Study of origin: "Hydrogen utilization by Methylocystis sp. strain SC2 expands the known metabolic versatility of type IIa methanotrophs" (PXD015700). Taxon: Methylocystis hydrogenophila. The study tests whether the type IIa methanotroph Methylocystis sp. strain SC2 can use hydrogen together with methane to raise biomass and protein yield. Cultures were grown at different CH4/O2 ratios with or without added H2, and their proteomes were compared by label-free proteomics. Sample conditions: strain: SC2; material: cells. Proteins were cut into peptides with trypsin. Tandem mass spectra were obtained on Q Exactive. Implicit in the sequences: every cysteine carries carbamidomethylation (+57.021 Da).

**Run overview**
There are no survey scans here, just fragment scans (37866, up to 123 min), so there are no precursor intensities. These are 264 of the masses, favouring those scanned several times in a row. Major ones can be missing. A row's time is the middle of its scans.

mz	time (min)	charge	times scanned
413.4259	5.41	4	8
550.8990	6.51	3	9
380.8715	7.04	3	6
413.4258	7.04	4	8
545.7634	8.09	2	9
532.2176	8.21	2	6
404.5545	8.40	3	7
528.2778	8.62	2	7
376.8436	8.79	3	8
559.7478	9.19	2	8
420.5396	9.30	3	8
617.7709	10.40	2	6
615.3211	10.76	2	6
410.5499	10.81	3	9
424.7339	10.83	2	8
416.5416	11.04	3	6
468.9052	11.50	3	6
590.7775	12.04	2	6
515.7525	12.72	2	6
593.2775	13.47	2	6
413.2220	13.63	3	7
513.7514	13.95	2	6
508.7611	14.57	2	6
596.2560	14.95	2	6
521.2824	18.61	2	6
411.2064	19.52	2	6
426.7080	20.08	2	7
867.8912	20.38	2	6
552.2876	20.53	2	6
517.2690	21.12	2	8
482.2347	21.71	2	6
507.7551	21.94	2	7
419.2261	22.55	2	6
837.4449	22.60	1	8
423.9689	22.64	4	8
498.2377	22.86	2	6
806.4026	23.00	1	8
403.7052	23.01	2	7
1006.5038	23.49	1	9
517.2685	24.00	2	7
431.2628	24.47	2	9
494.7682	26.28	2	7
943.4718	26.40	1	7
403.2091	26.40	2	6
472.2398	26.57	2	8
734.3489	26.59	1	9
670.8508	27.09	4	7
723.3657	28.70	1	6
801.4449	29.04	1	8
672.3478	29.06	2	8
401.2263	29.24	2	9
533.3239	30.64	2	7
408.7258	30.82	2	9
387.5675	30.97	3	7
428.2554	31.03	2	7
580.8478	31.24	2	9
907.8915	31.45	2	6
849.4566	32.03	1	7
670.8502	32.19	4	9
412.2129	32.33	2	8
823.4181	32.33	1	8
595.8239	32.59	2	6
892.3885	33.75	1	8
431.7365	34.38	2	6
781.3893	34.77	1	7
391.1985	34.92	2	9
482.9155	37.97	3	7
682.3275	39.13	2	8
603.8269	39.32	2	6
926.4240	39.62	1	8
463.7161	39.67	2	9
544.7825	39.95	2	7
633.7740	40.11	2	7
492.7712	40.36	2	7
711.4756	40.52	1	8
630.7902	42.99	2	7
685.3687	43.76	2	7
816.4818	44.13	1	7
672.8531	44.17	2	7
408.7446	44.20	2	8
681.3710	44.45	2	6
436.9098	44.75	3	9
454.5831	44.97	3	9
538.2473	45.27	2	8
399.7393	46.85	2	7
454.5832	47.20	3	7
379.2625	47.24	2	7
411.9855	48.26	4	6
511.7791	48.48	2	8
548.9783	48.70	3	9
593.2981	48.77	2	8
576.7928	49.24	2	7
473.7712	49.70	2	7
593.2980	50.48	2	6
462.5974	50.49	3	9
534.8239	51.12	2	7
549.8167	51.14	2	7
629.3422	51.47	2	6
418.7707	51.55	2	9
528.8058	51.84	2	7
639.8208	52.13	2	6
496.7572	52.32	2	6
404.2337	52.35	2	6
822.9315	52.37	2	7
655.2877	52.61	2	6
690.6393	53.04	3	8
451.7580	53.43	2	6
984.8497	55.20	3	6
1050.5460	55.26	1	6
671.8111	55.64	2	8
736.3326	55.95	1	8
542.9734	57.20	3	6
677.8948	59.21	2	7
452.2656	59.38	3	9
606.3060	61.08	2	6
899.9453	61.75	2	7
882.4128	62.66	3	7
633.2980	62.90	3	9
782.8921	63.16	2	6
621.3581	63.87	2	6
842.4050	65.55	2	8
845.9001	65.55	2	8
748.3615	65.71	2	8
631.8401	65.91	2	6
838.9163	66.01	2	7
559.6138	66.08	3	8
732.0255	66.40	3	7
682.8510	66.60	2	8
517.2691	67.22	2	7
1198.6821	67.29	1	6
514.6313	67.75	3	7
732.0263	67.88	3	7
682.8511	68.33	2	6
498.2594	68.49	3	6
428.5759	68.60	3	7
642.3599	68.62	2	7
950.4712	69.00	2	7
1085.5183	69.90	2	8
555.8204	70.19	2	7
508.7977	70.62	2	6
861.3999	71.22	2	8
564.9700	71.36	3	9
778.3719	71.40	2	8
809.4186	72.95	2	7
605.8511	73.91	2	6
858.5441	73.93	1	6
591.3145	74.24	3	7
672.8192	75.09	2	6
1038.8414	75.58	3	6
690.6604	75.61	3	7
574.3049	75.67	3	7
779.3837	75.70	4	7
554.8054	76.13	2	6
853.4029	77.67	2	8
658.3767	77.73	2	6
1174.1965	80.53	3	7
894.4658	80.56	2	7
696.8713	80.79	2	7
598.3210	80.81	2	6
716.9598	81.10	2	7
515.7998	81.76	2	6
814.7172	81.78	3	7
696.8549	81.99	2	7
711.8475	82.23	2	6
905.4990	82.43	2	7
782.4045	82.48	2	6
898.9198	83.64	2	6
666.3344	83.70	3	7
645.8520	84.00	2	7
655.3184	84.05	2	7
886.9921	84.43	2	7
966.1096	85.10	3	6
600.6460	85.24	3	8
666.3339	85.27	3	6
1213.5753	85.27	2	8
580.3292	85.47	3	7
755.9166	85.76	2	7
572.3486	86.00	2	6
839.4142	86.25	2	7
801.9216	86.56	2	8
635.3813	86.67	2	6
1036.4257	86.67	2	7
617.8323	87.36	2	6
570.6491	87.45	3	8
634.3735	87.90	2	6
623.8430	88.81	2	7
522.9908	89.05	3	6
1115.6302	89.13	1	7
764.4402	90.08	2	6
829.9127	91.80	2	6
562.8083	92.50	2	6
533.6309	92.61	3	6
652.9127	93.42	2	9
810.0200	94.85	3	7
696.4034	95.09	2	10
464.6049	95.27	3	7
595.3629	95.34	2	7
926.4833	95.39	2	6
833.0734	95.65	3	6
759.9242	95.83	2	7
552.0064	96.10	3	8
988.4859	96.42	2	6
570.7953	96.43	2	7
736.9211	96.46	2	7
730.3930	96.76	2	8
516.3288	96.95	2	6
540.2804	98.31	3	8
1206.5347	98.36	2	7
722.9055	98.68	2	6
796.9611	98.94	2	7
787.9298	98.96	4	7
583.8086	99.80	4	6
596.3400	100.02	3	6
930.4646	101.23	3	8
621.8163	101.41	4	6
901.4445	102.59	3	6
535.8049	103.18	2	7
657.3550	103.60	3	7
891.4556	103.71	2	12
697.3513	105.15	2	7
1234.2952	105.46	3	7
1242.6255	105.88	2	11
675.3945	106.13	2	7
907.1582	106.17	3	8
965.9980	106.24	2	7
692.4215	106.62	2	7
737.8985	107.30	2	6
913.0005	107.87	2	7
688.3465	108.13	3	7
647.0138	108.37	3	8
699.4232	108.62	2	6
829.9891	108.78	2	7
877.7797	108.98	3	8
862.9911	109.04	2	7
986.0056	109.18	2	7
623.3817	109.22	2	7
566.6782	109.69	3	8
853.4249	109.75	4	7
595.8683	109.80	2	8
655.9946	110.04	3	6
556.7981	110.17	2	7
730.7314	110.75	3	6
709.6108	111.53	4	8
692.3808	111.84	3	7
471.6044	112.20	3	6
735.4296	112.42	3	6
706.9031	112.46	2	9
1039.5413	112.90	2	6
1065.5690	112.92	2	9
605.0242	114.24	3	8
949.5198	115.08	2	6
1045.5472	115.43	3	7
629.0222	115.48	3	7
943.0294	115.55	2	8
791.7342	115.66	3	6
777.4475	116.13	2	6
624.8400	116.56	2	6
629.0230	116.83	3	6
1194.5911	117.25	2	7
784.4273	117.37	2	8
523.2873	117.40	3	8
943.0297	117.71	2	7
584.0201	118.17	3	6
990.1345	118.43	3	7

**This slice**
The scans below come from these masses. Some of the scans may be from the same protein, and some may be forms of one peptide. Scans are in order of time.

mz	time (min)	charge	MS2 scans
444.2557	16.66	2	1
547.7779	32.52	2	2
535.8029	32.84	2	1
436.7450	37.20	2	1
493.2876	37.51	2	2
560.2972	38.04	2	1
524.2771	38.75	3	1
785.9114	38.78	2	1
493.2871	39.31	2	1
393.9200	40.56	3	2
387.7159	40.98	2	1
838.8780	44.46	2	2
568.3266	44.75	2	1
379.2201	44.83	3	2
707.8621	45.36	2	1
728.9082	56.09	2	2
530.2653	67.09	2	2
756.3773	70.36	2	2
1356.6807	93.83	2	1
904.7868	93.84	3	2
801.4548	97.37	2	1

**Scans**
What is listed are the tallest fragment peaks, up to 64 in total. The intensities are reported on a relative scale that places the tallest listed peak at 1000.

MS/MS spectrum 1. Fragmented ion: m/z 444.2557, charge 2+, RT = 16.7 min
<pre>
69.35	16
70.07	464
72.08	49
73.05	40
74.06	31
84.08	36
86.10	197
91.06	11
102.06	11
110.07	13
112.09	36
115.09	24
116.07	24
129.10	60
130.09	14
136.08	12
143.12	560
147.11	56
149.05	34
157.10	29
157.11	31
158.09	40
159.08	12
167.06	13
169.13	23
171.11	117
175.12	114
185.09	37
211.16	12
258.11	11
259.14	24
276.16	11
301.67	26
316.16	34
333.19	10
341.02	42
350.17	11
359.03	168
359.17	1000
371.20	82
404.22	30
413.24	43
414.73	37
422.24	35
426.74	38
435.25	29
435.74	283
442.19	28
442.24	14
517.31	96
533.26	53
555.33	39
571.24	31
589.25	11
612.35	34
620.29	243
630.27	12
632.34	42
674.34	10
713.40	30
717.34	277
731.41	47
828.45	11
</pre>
Potential peptides: {"RVDALGTR": "99%"}
From: Protein translocase subunit SecD (secD, A0ABX6EH91, Methylocystis rosea)
Matched peaks: imm. V at 72.08, imm. T at 74.06, imm. L/I at 86.10, imm. R-NH3 at 112.09, y1-H2O at 157.11, y1-NH3 at 158.09, y1 at 175.12, y2-NH3 at 259.14, y2 at 276.16, y3-NH3 at 316.16, y3 at 333.19, b3 at 371.20, precursor-H2O^2 at 435.25, precursor-NH3^2 at 435.74, b4 at 442.24, y5 at 517.31, b5 at 555.33, b6 at 612.35, y6 at 632.34, b7 at 713.40, y7 at 731.41

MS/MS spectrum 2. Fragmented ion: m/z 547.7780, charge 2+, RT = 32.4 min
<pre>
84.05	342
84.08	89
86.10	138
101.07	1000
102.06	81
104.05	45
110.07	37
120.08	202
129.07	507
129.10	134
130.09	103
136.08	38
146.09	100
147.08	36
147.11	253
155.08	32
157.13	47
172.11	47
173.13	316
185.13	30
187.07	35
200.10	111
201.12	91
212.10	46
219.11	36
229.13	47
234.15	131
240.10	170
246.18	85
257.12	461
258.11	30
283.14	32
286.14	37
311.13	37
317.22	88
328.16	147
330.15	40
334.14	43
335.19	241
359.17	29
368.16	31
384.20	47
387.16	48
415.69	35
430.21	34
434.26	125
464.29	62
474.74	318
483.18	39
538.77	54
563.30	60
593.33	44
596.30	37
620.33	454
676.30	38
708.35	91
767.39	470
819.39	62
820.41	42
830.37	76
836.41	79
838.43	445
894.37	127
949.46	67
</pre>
Potential peptides: {"GAQAFGEVTSK": "99%"}
From: Protein translocase subunit SecD (secD, A0ABX6EH91, Methylocystis rosea)
Matched peaks: imm. E-H2O at 84.05, imm. K-NH3 at 84.08, a2 at 101.07, imm. E at 102.06, imm. F at 120.08, b2 at 129.07, y1-H2O at 129.10, y1-NH3 at 130.09, y1 at 147.11, internal-AQ-CO at 172.11, internal-VT-CO at 173.13, internal-GE at 187.07, internal-AQ at 200.10, internal-VT at 201.12, internal-AF at 219.11, a3 at 229.13, y2 at 234.15, b3-NH3 at 240.10, b3 at 257.12, internal-GEV at 286.14, b4-NH3 at 311.13, b4 at 328.16, internal-FGE at 334.14, y3 at 335.19, y7^2 at 384.20, y4 at 434.26, y9-H2O^2 at 474.74, precursor-H2O^2 at 538.77, y5 at 563.30, y6 at 620.33, y7 at 767.39, y8 at 838.43, y9-NH3 at 949.46

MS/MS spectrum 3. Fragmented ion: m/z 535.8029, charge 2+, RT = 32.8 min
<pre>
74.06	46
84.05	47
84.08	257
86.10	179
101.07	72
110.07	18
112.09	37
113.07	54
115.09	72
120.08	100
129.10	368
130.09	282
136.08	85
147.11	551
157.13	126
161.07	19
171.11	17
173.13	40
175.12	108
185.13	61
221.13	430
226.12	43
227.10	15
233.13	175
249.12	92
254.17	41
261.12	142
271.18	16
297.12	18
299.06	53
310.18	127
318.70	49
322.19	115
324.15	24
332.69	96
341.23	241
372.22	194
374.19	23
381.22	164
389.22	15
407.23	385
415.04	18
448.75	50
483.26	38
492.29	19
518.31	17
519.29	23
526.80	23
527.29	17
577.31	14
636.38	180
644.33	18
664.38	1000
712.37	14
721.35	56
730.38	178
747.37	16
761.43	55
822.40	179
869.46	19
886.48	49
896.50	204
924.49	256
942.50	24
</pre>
Potential peptides: {"ALRPPEPYK": "98%"}
From: Large ribosomal subunit protein uL6 (rplF, A0ABX6EKT1, Methylocystis rosea)
Matched peaks: imm. E-H2O at 84.05, imm. K-NH3 at 84.08, imm. L/I at 86.10, imm. R-NH3 at 112.09, y1-H2O at 129.10, y1-NH3 at 130.09, imm. Y at 136.08, y1 at 147.11, a2 at 157.13, b2 at 185.13, internal-PE at 227.10, internal-PY-CO at 233.13, internal-PY at 261.12, y2 at 310.18, internal-PPE at 324.15, b6^2 at 332.69, b3 at 341.23, b7^2 at 381.22, y3-H2O at 389.22, y3 at 407.23, precursor-H2O^2 at 526.80, precursor-NH3^2 at 527.29, a6 at 636.38, b6 at 664.38, y6-H2O at 712.37, y6 at 730.38, b7 at 761.43, y7 at 886.48, a8 at 896.50, b8 at 924.49

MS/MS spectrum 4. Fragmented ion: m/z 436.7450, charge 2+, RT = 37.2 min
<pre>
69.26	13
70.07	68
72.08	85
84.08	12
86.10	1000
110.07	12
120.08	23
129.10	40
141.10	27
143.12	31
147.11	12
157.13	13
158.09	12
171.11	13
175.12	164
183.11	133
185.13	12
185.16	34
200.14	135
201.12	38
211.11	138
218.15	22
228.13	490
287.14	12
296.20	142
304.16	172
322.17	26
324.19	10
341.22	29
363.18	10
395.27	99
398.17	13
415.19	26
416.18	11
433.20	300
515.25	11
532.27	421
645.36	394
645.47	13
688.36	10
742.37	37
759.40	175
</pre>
Potential peptides: {"LNIVEER": "99%"}
From: Protein translocase subunit SecD (secD, A0ABX6EH91, Methylocystis rosea)
Matched peaks: imm. V at 72.08, imm. L/I at 86.10, y1-NH3 at 158.09, y1 at 175.12, a2 at 200.14, b2-NH3 at 211.11, b2 at 228.13, y2-NH3 at 287.14, y2 at 304.16, b3-NH3 at 324.19, b3 at 341.22, y3-H2O at 415.19, y3-NH3 at 416.18, y3 at 433.20, y4-NH3 at 515.25, y4 at 532.27, y5 at 645.36, y6-NH3 at 742.37, y6 at 759.40

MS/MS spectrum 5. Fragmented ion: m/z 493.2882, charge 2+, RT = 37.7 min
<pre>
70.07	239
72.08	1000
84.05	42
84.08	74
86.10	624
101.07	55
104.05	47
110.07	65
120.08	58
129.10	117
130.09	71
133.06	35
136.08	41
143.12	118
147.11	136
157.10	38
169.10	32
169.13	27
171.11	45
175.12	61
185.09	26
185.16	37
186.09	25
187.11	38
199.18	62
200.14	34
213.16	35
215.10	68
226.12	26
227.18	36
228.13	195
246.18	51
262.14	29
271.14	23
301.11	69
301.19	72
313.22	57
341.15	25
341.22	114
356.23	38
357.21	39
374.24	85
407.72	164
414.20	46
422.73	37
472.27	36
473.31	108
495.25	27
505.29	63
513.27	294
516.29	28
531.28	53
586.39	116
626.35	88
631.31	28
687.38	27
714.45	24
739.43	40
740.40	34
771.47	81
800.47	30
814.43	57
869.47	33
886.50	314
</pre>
Potential peptides: {"VDGQLVQVK": "99%"}
From: Large ribosomal subunit protein uL6 (rplF, A0ABX6EKT1, Methylocystis rosea)
Matched peaks: imm. V at 72.08, imm. Q-NH3 at 84.05, imm. K-NH3 at 84.08, imm. L/I at 86.10, imm. Q at 101.07, y1-H2O at 129.10, y1-NH3 at 130.09, y1 at 147.11, internal-LV-CO at 185.16, internal-GQ at 186.09, a2 at 187.11, internal-VQ-CO at 200.14, internal-LV at 213.16, b2 at 215.10, internal-VQ at 228.13, y2 at 246.18, internal-DGQ at 301.11, internal-QLV at 341.22, y3-H2O at 356.23, y3-NH3 at 357.21, y3 at 374.24, internal-DGQL at 414.20, y4 at 473.31, b5-H2O at 495.25, b5 at 513.27, y5 at 586.39, y6 at 714.45, y7 at 771.47, y8-NH3 at 869.47, y8 at 886.50

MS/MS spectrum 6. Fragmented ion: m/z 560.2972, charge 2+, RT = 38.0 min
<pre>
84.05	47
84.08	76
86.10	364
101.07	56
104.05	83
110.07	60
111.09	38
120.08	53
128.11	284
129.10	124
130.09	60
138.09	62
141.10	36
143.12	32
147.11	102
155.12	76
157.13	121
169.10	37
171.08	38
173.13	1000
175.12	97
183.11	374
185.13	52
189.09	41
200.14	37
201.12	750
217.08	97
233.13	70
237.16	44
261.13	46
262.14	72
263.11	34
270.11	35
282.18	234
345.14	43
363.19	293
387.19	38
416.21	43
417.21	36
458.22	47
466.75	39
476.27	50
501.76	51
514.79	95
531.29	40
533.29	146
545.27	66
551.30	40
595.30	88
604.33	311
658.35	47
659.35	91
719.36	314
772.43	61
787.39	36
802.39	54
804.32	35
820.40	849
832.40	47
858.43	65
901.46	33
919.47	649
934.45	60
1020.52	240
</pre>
Potential peptides: {"VTVTDAGITDK": "99%"}
From: Protein translocase subunit SecD (secD, A0ABX6EH91, Methylocystis rosea)
Matched peaks: imm. K-NH3 at 84.08, imm. L/I at 86.10, y1-H2O at 129.10, y1-NH3 at 130.09, y1 at 147.11, a2 at 173.13, b2-H2O at 183.11, internal-TD-CO at 189.09, b2 at 201.12, internal-TD at 217.08, y2 at 262.14, b3-H2O at 282.18, internal-TDAG at 345.14, y3 at 363.19, y4 at 476.27, y10-H2O^2 at 501.76, y5 at 533.29, precursor-H2O^2 at 551.30, y6 at 604.33, y7 at 719.36, y8-H2O at 802.39, y8 at 820.40, y9-H2O at 901.46, y9 at 919.47, y10 at 1020.52

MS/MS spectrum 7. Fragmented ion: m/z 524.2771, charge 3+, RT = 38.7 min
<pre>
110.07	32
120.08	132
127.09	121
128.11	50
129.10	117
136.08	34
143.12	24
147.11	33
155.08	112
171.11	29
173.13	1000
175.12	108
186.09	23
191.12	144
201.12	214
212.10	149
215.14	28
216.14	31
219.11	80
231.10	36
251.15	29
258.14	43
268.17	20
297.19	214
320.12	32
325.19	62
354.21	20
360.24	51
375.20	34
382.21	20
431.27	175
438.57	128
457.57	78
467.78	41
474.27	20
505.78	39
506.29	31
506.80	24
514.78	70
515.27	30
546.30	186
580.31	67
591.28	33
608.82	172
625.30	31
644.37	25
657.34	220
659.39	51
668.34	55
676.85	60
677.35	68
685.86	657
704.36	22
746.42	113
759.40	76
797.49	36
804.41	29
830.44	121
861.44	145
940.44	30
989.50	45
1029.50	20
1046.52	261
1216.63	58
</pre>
Potential peptides: {"TVGPGLGQDSIDAGKR": "99%"}
From: Protein translocase subunit SecD (secD, A0ABX6EH91, Methylocystis rosea)
Matched peaks: internal-GP-CO at 127.09, internal-GL-CO at 143.12, internal-GP at 155.08, internal-GL at 171.11, a2 at 173.13, y1 at 175.12, internal-GQ at 186.09, b2 at 201.12, internal-GPG at 212.10, y4^2 at 216.14, b3 at 258.14, internal-PGL at 268.17, internal-GPGL at 325.19, y3 at 360.24, y4 at 431.27, y13^3 at 438.57, y14^3 at 457.57, y5 at 546.30, y11^2 at 580.31, y12^2 at 608.82, y13^2 at 657.34, y6 at 659.39, y14-H2O^2 at 676.85, y14-NH3^2 at 677.35, y14^2 at 685.86, y7 at 746.42, y8 at 861.44, y9 at 989.50, y10-NH3 at 1029.50, y10 at 1046.52, y12 at 1216.63

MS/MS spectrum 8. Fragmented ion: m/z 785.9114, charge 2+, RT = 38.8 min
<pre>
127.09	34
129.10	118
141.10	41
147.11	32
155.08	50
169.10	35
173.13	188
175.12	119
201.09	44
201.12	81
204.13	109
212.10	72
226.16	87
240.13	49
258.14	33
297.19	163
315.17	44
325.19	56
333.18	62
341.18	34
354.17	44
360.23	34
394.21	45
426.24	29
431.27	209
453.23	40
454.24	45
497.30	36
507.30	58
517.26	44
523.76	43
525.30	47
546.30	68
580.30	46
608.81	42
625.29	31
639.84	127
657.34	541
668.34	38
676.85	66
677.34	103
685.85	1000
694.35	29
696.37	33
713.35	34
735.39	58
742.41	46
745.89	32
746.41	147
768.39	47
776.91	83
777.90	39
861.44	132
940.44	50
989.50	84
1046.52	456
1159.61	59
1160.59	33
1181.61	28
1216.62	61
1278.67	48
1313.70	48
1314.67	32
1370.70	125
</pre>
The same neutral mass as scan 7, in a different charge state and at about the same time. The peaks in common include that scan's y8, y9, y10, y11^2, y12, y12^2, y13^2 and y14^2.
Potential peptides: {"TVGPGLGQDSIDAGKR": "99%"}
From: Protein translocase subunit SecD (secD, A0ABX6EH91, Methylocystis rosea)
Matched peaks: internal-GP-CO at 127.09, internal-GP at 155.08, a2 at 173.13, y1 at 175.12, b2 at 201.12, internal-GPG at 212.10, b3-H2O at 240.13, b3 at 258.14, internal-GPGL at 325.19, y3 at 360.23, b5-H2O at 394.21, y4 at 431.27, b6-H2O at 507.30, y10^2 at 523.76, b6 at 525.30, y5 at 546.30, y11^2 at 580.30, y12^2 at 608.81, y13^2 at 657.34, y14-H2O^2 at 676.85, y14-NH3^2 at 677.34, y14^2 at 685.85, y15^2 at 735.39, y7 at 746.41, precursor-H2O^2 at 776.91, y8 at 861.44, y9 at 989.50, y10 at 1046.52, y11 at 1159.61, y12 at 1216.62, y14 at 1370.70

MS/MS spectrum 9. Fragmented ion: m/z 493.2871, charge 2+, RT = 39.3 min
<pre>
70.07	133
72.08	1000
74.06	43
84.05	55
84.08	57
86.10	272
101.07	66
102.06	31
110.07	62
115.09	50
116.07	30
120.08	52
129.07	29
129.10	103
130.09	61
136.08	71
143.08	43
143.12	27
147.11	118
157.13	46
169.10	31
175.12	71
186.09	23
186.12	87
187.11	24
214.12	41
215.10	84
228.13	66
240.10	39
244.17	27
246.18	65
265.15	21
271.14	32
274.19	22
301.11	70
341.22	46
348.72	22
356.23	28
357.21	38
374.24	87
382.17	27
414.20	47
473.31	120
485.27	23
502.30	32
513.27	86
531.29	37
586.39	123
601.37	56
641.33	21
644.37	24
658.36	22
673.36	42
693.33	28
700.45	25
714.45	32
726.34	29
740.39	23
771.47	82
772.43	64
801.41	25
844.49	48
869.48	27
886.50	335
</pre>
Same precursor as scan 5, but 2 min later. The peaks in common include that scan's y1, y2, y3, y4, y5, y6, y7 and y8.
Potential peptides: {"VDGQLVQVK": "99%"}
From: Large ribosomal subunit protein uL6 (rplF, A0ABX6EKT1, Methylocystis rosea)
Matched peaks: imm. V at 72.08, imm. Q-NH3 at 84.05, imm. K-NH3 at 84.08, imm. L/I at 86.10, imm. Q at 101.07, y1-H2O at 129.10, y1-NH3 at 130.09, y1 at 147.11, internal-GQ at 186.09, a2 at 187.11, b2 at 215.10, internal-VQ at 228.13, y2 at 246.18, internal-DGQ at 301.11, internal-QLV at 341.22, y3-H2O at 356.23, y3-NH3 at 357.21, y3 at 374.24, b4-H2O at 382.17, internal-DGQL at 414.20, y4 at 473.31, a5 at 485.27, b5 at 513.27, y5 at 586.39, y6 at 714.45, b7 at 740.39, y7 at 771.47, y8-NH3 at 869.48, y8 at 886.50

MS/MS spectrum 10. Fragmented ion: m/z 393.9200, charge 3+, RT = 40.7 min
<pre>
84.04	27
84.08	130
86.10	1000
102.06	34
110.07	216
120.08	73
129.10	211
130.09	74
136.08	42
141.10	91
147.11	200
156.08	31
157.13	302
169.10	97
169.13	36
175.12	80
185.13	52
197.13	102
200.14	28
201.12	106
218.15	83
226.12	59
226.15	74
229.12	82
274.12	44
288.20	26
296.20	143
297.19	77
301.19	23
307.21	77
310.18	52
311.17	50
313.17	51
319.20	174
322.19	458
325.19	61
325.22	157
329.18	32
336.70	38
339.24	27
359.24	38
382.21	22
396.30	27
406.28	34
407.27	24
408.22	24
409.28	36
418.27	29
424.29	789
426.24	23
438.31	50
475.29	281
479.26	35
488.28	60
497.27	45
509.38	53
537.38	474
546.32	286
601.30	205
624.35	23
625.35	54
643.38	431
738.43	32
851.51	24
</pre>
Potential peptides: {"KPVVIPAGVTAK": "99%"}
From: Large ribosomal subunit protein uL6 (rplF, A0ABX6EKT1, Methylocystis rosea)
Matched peaks: imm. K-NH3 at 84.08, imm. L/I at 86.10, y1-H2O at 129.10, y1-NH3 at 130.09, internal-PA-CO at 141.10, y1 at 147.11, internal-PA at 169.10, internal-PV-CO at 169.13, internal-PV at 197.13, y2-H2O at 200.14, y2-NH3 at 201.12, y2 at 218.15, internal-PAG at 226.12, b2 at 226.15, internal-PVV at 296.20, y3-H2O at 301.19, b3-H2O at 307.21, y3 at 319.20, y7^2 at 322.19, internal-PAGV at 325.19, b3 at 325.22, internal-AGVT at 329.18, a4 at 396.30, b4-H2O at 406.28, b4-NH3 at 407.27, internal-PVVI at 409.28, y4 at 418.27, b4 at 424.29, y5 at 475.29, internal-PAGVTA at 497.27, a5 at 509.38, b5 at 537.38, y6 at 546.32, y7 at 643.38

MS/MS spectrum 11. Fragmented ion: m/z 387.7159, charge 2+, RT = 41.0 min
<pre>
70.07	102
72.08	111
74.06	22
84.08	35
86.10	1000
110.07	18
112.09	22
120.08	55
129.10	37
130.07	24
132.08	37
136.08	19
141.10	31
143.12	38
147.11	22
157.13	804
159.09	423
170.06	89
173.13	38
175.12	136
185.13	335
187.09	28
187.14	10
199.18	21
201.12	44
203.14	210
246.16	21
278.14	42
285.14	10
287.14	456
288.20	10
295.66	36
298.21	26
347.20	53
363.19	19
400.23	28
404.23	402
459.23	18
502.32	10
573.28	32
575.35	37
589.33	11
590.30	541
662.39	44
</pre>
Potential peptides: {"ALWGTAR": "80%"}
From: Large ribosomal subunit protein uL6 (rplF, A0ABX6EKT1, Methylocystis rosea), if the peptide is right
Matched peaks: imm. T at 74.06, imm. L/I at 86.10, imm. R-NH3 at 112.09, a2 at 157.13, imm. W at 159.09, y1 at 175.12, b2 at 185.13, y2 at 246.16, y5-NH3^2 at 287.14, y5^2 at 295.66, y3 at 347.20, y4 at 404.23, y5-NH3 at 573.28, y5 at 590.30

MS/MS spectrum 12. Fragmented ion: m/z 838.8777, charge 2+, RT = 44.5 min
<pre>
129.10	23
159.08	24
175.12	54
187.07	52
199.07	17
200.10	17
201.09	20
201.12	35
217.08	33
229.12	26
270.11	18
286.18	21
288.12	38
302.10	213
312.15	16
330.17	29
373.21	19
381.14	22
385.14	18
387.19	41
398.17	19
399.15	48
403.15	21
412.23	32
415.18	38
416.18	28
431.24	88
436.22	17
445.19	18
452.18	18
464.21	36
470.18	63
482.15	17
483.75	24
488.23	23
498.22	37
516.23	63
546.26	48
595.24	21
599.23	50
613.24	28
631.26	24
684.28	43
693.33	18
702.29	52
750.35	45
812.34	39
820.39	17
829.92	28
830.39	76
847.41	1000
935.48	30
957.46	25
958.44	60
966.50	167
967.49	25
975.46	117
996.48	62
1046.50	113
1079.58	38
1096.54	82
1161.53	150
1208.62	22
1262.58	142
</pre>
Potential peptides: {"GEDLTDAQPGFDQQR": "99%"}
From: Protein translocase subunit SecD (secD, A0ABX6EH91, Methylocystis rosea)
Matched peaks: a2 at 159.08, y1 at 175.12, b2 at 187.07, internal-TD-H2O at 199.07, internal-AQ at 200.10, internal-DL-CO at 201.12, internal-TD at 217.08, internal-DL at 229.12, internal-TDA-H2O at 270.11, internal-TDA at 288.12, b3 at 302.10, internal-DLT-H2O at 312.15, internal-DLT at 330.17, a4 at 387.19, b4 at 415.18, internal-TDAQ at 416.18, y3 at 431.24, internal-DLTD at 445.19, y8^2 at 488.23, b5-H2O at 498.22, b5 at 516.23, y4 at 546.26, b6-H2O at 613.24, b6 at 631.26, b7-H2O at 684.28, y5 at 693.33, b7 at 702.29, y6 at 750.35, b8-H2O at 812.34, y7 at 847.41, y8-H2O at 957.46, y8-NH3 at 958.44, y8 at 975.46, y9 at 1046.50, y10 at 1161.53, y11 at 1262.58

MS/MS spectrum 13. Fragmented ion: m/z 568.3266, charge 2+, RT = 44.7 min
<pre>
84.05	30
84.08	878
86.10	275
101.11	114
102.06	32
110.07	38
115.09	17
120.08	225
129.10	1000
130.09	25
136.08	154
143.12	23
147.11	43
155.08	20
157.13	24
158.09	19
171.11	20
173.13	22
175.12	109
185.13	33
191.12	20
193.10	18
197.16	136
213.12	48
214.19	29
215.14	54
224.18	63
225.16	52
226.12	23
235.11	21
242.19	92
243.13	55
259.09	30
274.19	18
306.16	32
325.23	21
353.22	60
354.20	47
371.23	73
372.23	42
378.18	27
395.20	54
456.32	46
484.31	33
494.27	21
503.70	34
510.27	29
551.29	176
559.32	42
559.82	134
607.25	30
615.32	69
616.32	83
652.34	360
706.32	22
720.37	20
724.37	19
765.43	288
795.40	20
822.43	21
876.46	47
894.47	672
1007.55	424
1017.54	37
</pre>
Potential peptides: {"KLEITGVGYR": "99%"}
From: Large ribosomal subunit protein uL6 (rplF, A0ABX6EKT1, Methylocystis rosea)
Matched peaks: imm. E-H2O at 84.05, imm. K-NH3 at 84.08, imm. L/I at 86.10, a1 at 101.11, imm. E at 102.06, imm. Y at 136.08, y1-NH3 at 158.09, y1 at 175.12, a2 at 214.19, internal-IT at 215.14, b2-H2O at 224.18, b2-NH3 at 225.16, b2 at 242.19, internal-LE at 243.13, b3-H2O at 353.22, b3-NH3 at 354.20, b3 at 371.23, y3-NH3 at 378.18, y3 at 395.20, a4 at 456.32, b4 at 484.31, y4 at 494.27, y5 at 551.29, precursor-H2O^2 at 559.32, precursor-NH3^2 at 559.82, y6 at 652.34, y7 at 765.43, y8-H2O at 876.46, y8 at 894.47, y9 at 1007.55

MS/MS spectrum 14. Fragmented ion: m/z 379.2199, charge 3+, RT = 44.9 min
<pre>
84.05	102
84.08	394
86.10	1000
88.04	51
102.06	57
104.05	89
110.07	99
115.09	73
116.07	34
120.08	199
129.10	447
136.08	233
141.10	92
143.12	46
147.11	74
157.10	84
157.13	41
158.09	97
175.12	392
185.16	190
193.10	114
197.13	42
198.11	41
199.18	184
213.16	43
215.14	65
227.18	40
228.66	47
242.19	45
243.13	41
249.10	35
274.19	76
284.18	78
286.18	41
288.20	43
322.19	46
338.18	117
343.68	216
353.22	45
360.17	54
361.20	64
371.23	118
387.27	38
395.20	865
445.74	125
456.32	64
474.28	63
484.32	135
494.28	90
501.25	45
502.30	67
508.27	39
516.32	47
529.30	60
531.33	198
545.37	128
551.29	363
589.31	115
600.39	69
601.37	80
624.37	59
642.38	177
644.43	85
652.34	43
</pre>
The same neutral mass as scan 13, at another charge and at about the same time. The peaks in common include scan 13's b2, b3, b4, y1, y3, y4, y5 and y6.
Potential peptides: {"KLEITGVGYR": "99%"}
From: Large ribosomal subunit protein uL6 (rplF, A0ABX6EKT1, Methylocystis rosea)
Matched peaks: imm. E-H2O at 84.05, imm. K-NH3 at 84.08, imm. L/I at 86.10, imm. E at 102.06, internal-GV-CO at 129.10, imm. Y at 136.08, internal-GV at 157.10, y1-NH3 at 158.09, y1 at 175.12, internal-IT-H2O at 197.13, y3^2 at 198.11, internal-IT at 215.14, b2 at 242.19, internal-LE at 243.13, b5-H2O^2 at 284.18, y2 at 338.18, b3-H2O at 353.22, b3 at 371.23, y3 at 395.20, a4 at 456.32, b4 at 484.32, y4 at 494.28, y5 at 551.29, b6-H2O at 624.37, b6 at 642.38, y6 at 652.34

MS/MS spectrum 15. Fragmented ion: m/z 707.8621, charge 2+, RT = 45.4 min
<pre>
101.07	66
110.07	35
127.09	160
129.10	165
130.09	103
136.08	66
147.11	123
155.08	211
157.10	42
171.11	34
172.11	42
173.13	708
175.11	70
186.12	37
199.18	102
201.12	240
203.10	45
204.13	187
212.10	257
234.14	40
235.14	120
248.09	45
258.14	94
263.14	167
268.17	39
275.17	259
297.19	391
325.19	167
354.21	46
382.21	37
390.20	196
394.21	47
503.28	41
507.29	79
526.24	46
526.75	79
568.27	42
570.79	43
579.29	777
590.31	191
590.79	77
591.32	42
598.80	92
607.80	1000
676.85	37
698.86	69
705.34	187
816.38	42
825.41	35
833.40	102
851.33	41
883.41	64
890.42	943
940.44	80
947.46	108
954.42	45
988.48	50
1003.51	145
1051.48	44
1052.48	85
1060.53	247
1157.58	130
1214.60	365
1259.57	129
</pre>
Relative to scan 8, this peptide measures about 156.10 Da lighter. Recurring here: that scan's b2 and b3. Shifted by that mass: that scan's y3 to 204.13 (y2 here), y4 to 275.17 (y3 here), y5 to 390.20 (y4 here), y8 to 705.34 (y7 here), y9 to 833.40 (y8 here).
Potential peptides: {"TVGPGLGQDSIDAGK": "99%"}
From: Protein translocase subunit SecD (secD, A0ABX6EH91, Methylocystis rosea)
Matched peaks: imm. Q at 101.07, internal-GP-CO at 127.09, y1-H2O at 129.10, y1-NH3 at 130.09, y1 at 147.11, internal-GP at 155.08, internal-VG at 157.10, internal-GL at 171.11, a2 at 173.13, y2-H2O at 186.12, b2 at 201.12, y2 at 204.13, internal-GPG at 212.10, b3 at 258.14, internal-PGL at 268.17, y3 at 275.17, internal-GPGL at 325.19, y4 at 390.20, b5-H2O at 394.21, y5 at 503.28, b6-H2O at 507.29, internal-PGLGQD at 568.27, y12-NH3^2 at 570.79, y12^2 at 579.29, y13-H2O^2 at 598.80, y13^2 at 607.80, precursor-H2O^2 at 698.86, y7 at 705.34, y8-NH3 at 816.38, b9 at 825.41, y8 at 833.40, y9 at 890.42, y10 at 1003.51, y11 at 1060.53, y12 at 1157.58, y13 at 1214.60

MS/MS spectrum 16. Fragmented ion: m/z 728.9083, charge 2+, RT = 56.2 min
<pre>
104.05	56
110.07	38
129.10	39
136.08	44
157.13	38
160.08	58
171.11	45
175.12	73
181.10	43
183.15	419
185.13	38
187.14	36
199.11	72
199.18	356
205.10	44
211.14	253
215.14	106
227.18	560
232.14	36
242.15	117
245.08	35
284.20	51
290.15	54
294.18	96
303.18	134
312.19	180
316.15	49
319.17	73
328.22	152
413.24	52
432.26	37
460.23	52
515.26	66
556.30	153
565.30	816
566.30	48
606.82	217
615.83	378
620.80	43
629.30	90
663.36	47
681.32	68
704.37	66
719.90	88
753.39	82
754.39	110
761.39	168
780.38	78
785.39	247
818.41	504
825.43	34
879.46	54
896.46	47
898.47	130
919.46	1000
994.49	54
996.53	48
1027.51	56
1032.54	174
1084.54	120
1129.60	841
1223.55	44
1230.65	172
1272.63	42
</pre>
Potential peptides: {"ILTPITGGSGQISGR": "99%"}
From: Protein translocase subunit SecD (secD, A0ABX6EH91, Methylocystis rosea)
Matched peaks: internal-TP-CO at 171.11, y1 at 175.12, internal-TP-H2O at 181.10, internal-PI-CO at 183.15, internal-LT-CO at 187.14, internal-TP at 199.11, a2 at 199.18, internal-PI at 211.14, internal-LT at 215.14, b2 at 227.18, y2 at 232.14, internal-QI at 242.15, internal-LTP-H2O at 294.18, internal-LTP at 312.19, y3 at 319.17, b3 at 328.22, y4 at 432.26, y10^2 at 460.23, y12-H2O^2 at 556.30, y12^2 at 565.30, y13-H2O^2 at 606.82, y13^2 at 615.83, y14-H2O^2 at 663.36, y7 at 704.37, precursor-H2O^2 at 719.90, y8 at 761.39, y9 at 818.41, y10 at 919.46, y11 at 1032.54, y12 at 1129.60, y13 at 1230.65

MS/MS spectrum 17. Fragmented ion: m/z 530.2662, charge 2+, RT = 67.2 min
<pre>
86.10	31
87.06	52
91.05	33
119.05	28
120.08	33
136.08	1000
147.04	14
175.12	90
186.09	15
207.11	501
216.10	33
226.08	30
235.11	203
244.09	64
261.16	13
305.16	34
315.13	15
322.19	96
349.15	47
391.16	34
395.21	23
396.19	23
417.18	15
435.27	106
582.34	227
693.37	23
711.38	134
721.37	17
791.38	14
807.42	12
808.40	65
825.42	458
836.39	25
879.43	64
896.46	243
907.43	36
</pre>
Potential peptides: {"YANEFIFR": "99%"}
From: Large ribosomal subunit protein uL6 (rplF, A0ABX6EKT1, Methylocystis rosea)
Matched peaks: imm. L/I at 86.10, imm. N at 87.06, imm. F at 120.08, imm. Y at 136.08, y1 at 175.12, internal-AN at 186.09, a2 at 207.11, internal-NE-CO at 216.10, internal-NE-H2O at 226.08, b2 at 235.11, internal-NE at 244.09, internal-FI at 261.16, y2-NH3 at 305.16, internal-ANE at 315.13, y2 at 322.19, b3 at 349.15, internal-NEF at 391.16, y3 at 435.27, y4 at 582.34, y5-H2O at 693.37, y5 at 711.38, y6-H2O at 807.42, y6-NH3 at 808.40, y6 at 825.42, y7-NH3 at 879.43, y7 at 896.46

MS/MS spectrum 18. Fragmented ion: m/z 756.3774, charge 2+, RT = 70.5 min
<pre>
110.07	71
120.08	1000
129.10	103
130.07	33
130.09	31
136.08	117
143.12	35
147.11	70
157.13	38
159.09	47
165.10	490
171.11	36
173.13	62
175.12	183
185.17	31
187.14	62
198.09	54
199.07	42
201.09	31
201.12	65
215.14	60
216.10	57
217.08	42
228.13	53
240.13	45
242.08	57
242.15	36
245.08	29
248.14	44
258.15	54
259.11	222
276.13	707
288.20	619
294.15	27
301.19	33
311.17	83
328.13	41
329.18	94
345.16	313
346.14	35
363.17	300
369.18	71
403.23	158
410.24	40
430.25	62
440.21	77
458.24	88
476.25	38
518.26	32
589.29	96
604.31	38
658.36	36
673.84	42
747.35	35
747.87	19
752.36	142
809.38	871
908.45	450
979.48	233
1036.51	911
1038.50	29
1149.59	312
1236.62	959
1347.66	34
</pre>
Potential peptides: not identified

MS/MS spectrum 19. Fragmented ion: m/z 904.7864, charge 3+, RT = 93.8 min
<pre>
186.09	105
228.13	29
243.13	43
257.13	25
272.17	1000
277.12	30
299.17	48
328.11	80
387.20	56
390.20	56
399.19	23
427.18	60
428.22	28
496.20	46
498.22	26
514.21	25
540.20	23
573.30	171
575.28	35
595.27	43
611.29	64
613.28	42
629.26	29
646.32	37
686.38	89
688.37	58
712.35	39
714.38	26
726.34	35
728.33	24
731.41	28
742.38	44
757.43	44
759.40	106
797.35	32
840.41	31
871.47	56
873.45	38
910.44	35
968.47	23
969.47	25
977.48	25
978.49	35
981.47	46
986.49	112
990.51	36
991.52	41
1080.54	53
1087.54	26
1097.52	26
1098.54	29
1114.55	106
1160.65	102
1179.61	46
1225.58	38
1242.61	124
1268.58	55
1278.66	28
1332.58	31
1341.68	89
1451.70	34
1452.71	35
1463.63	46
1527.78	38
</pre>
Potential peptides: {"GQLEFLAPDDVSVVQQDNAISVDPR": "99%"}
From: Large ribosomal subunit protein uL6 (rplF, A0ABX6EKT1, Methylocystis rosea)
Matched peaks: b2 at 186.09, internal-VQ at 228.13, internal-LE at 243.13, internal-QQ at 257.13, y2 at 272.17, internal-EF at 277.12, b3 at 299.17, internal-PDD at 328.11, y3 at 387.20, internal-LEF at 390.20, internal-PDDV at 427.18, b4 at 428.22, internal-PDDVS at 514.21, y5 at 573.30, b5 at 575.28, internal-PDDVSV at 613.28, y6 at 686.38, b6 at 688.37, a7 at 731.41, b7-NH3 at 742.38, y7 at 757.43, b7 at 759.40, y8 at 871.47, y9-H2O at 968.47, y9-NH3 at 969.47, y18^2 at 977.48, y9 at 986.49, y10-NH3 at 1097.52, y10 at 1114.55, y11-NH3 at 1225.58, y11 at 1242.61, y12 at 1341.68, y14 at 1527.78

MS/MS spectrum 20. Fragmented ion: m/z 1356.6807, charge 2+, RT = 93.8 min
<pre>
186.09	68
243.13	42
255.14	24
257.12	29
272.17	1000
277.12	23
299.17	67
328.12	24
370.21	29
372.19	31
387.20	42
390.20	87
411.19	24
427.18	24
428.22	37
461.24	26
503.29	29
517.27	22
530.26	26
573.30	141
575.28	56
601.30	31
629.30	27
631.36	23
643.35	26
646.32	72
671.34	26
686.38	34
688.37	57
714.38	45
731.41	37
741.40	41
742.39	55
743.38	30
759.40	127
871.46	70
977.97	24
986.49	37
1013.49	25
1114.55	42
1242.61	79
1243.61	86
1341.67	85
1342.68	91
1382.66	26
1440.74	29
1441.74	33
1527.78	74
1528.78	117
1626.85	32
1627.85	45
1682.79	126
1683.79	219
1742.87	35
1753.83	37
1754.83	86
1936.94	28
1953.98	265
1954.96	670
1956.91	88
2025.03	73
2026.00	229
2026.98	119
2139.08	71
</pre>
Same neutral mass as scan 19, in a different charge state and at about the same time. The peaks in common include scan 19's y5, y6, y8, y9, y10, y11, y12 and y14.
Potential peptides: {"GQLEFLAPDDVSVVQQDNAISVDPR": "99%"}
From: Large ribosomal subunit protein uL6 (rplF, A0ABX6EKT1, Methylocystis rosea)
Matched peaks: b2 at 186.09, internal-LE at 243.13, y2-NH3 at 255.14, internal-QQ at 257.12, y2 at 272.17, internal-EF at 277.12, b3 at 299.17, internal-PDD at 328.12, internal-LEF-H2O at 372.19, y3 at 387.20, internal-LEF at 390.20, b4-NH3 at 411.19, internal-PDDV at 427.18, b4 at 428.22, internal-EFLA at 461.24, internal-LEFL at 503.29, y5 at 573.30, b5 at 575.28, y12^2 at 671.34, y6 at 686.38, b6 at 688.37, a7 at 731.41, b7-H2O at 741.40, b7 at 759.40, y8 at 871.46, y9 at 986.49, y10 at 1114.55, y11 at 1242.61, y11 13C at 1243.61, y12 at 1341.67, y12 13C at 1342.68, y13 at 1440.74, y13 13C at 1441.74, y14 at 1527.78, y14 13C at 1528.78, y15 at 1626.85, y15 13C at 1627.85, y18-NH3 at 1936.94, b19 at 2026.98

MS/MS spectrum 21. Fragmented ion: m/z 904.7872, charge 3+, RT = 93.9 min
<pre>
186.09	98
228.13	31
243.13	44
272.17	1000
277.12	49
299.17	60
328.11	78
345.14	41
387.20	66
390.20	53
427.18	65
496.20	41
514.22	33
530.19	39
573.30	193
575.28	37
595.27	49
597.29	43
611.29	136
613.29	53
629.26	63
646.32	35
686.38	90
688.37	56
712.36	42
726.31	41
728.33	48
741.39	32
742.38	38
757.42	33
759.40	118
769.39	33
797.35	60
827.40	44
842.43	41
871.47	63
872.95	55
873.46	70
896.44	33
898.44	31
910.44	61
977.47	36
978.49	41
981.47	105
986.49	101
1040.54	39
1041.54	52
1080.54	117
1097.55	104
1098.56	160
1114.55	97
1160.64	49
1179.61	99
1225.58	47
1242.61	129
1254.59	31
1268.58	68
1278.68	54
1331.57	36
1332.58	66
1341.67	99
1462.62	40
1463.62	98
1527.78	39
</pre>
The same precursor as scan 19 and at about the same time. Recurring here: scan 19's y7, y8, y9, y10, y11, y12, y14 and y18^2.
Potential peptides: {"GQLEFLAPDDVSVVQQDNAISVDPR": "99%"}
From: Large ribosomal subunit protein uL6 (rplF, A0ABX6EKT1, Methylocystis rosea)
Matched peaks: b2 at 186.09, internal-VQ at 228.13, internal-LE at 243.13, y2 at 272.17, internal-EF at 277.12, b3 at 299.17, internal-PDD at 328.11, y3 at 387.20, internal-LEF at 390.20, internal-PDDV at 427.18, internal-PDDVS at 514.22, y5 at 573.30, b5 at 575.28, internal-PDDVSV at 613.29, y6 at 686.38, b6 at 688.37, y13-NH3^2 at 712.36, b7-H2O at 741.39, b7-NH3 at 742.38, y7 at 757.42, b7 at 759.40, y8 at 871.47, y18^2 at 977.47, y9 at 986.49, y10 at 1114.55, y11-NH3 at 1225.58, y11 at 1242.61, y12 at 1341.67, y14 at 1527.78

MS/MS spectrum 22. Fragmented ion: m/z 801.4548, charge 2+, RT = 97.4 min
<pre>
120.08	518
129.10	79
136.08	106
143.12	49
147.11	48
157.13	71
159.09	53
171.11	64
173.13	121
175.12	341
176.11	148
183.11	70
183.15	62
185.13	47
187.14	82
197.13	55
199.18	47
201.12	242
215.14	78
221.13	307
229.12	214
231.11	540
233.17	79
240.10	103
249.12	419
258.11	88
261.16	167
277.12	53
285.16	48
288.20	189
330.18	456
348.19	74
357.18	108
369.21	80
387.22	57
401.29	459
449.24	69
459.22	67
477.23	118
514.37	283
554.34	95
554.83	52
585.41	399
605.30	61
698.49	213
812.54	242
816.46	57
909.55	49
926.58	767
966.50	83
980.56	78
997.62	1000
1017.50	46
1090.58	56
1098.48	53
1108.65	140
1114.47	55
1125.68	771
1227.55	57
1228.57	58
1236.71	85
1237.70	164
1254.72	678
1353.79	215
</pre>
Potential peptides: {"FTVEQANNLAILLR": "99%"}
From: Protein translocase subunit SecD (secD, A0ABX6EH91, Methylocystis rosea)
Matched peaks: imm. F at 120.08, internal-LA-CO at 157.13, internal-TV-CO at 173.13, y1 at 175.12, internal-TV-H2O at 183.11, internal-LA at 185.13, internal-TV at 201.12, a2 at 221.13, internal-VE at 229.12, b2-H2O at 231.11, internal-EQ-H2O at 240.10, b2 at 249.12, internal-EQ at 258.11, y2 at 288.20, b3-H2O at 330.18, b3 at 348.19, internal-VEQ at 357.18, y3 at 401.29, a4 at 449.24, b4-H2O at 459.22, b4 at 477.23, y4 at 514.37, y10-NH3^2 at 554.83, y5 at 585.41, b5 at 605.30, y6 at 698.49, y7 at 812.54, y8-NH3 at 909.55, y8 at 926.58, y9 at 997.62, b9 at 1017.50, y10-NH3 at 1108.65, y10 at 1125.68, y11-H2O at 1236.71, y11-NH3 at 1237.70, y11 at 1254.72, y12 at 1353.79

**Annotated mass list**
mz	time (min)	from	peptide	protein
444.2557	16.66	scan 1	RVDALGTR	secD
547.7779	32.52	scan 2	GAQAFGEVTSK	secD
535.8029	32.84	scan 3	ALRPPEPYK	rplF
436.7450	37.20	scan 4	LNIVEER	secD
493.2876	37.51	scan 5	VDGQLVQVK	rplF
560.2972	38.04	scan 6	VTVTDAGITDK	secD
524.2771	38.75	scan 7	TVGPGLGQDSIDAGKR	secD
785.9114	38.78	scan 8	TVGPGLGQDSIDAGKR	secD
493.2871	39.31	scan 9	VDGQLVQVK	rplF
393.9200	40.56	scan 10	KPVVIPAGVTAK	rplF
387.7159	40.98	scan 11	ALWGTAR (uncertain)	rplF, if the peptide is right
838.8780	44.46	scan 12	GEDLTDAQPGFDQQR	secD
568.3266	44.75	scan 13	KLEITGVGYR	rplF
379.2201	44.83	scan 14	KLEITGVGYR	rplF
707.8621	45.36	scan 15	TVGPGLGQDSIDAGK	secD
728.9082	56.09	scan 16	ILTPITGGSGQISGR	secD
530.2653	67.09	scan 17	YANEFIFR	rplF
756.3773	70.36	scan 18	no label	-
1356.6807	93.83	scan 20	GQLEFLAPDDVSVVQQDNAISVDPR	rplF
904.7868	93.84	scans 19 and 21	GQLEFLAPDDVSVVQQDNAISVDPR	rplF
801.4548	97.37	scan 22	FTVEQANNLAILLR	secD

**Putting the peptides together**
- Scans 1, 2, 4, 6, 7, 8, 12, 15, 16 and 22: 9 peptides of Protein translocase subunit SecD (secD, A0ABX6EH91, Methylocystis rosea). These scans cover residues 151-161, 176-183, 255-269, 283-293, 313-341 and 349-371 of its 530 residues.
- Scans 3, 5, 9, 10, 13, 14, 17, 19, 20 and 21: 6 peptides of Large ribosomal subunit protein uL6 (rplF, A0ABX6EKT1, Methylocystis rosea). These scans cover residues 7-27, 31-55, 86-95, 150-158 and 164-171 of its 177 residues. Scan 11 may belong here too.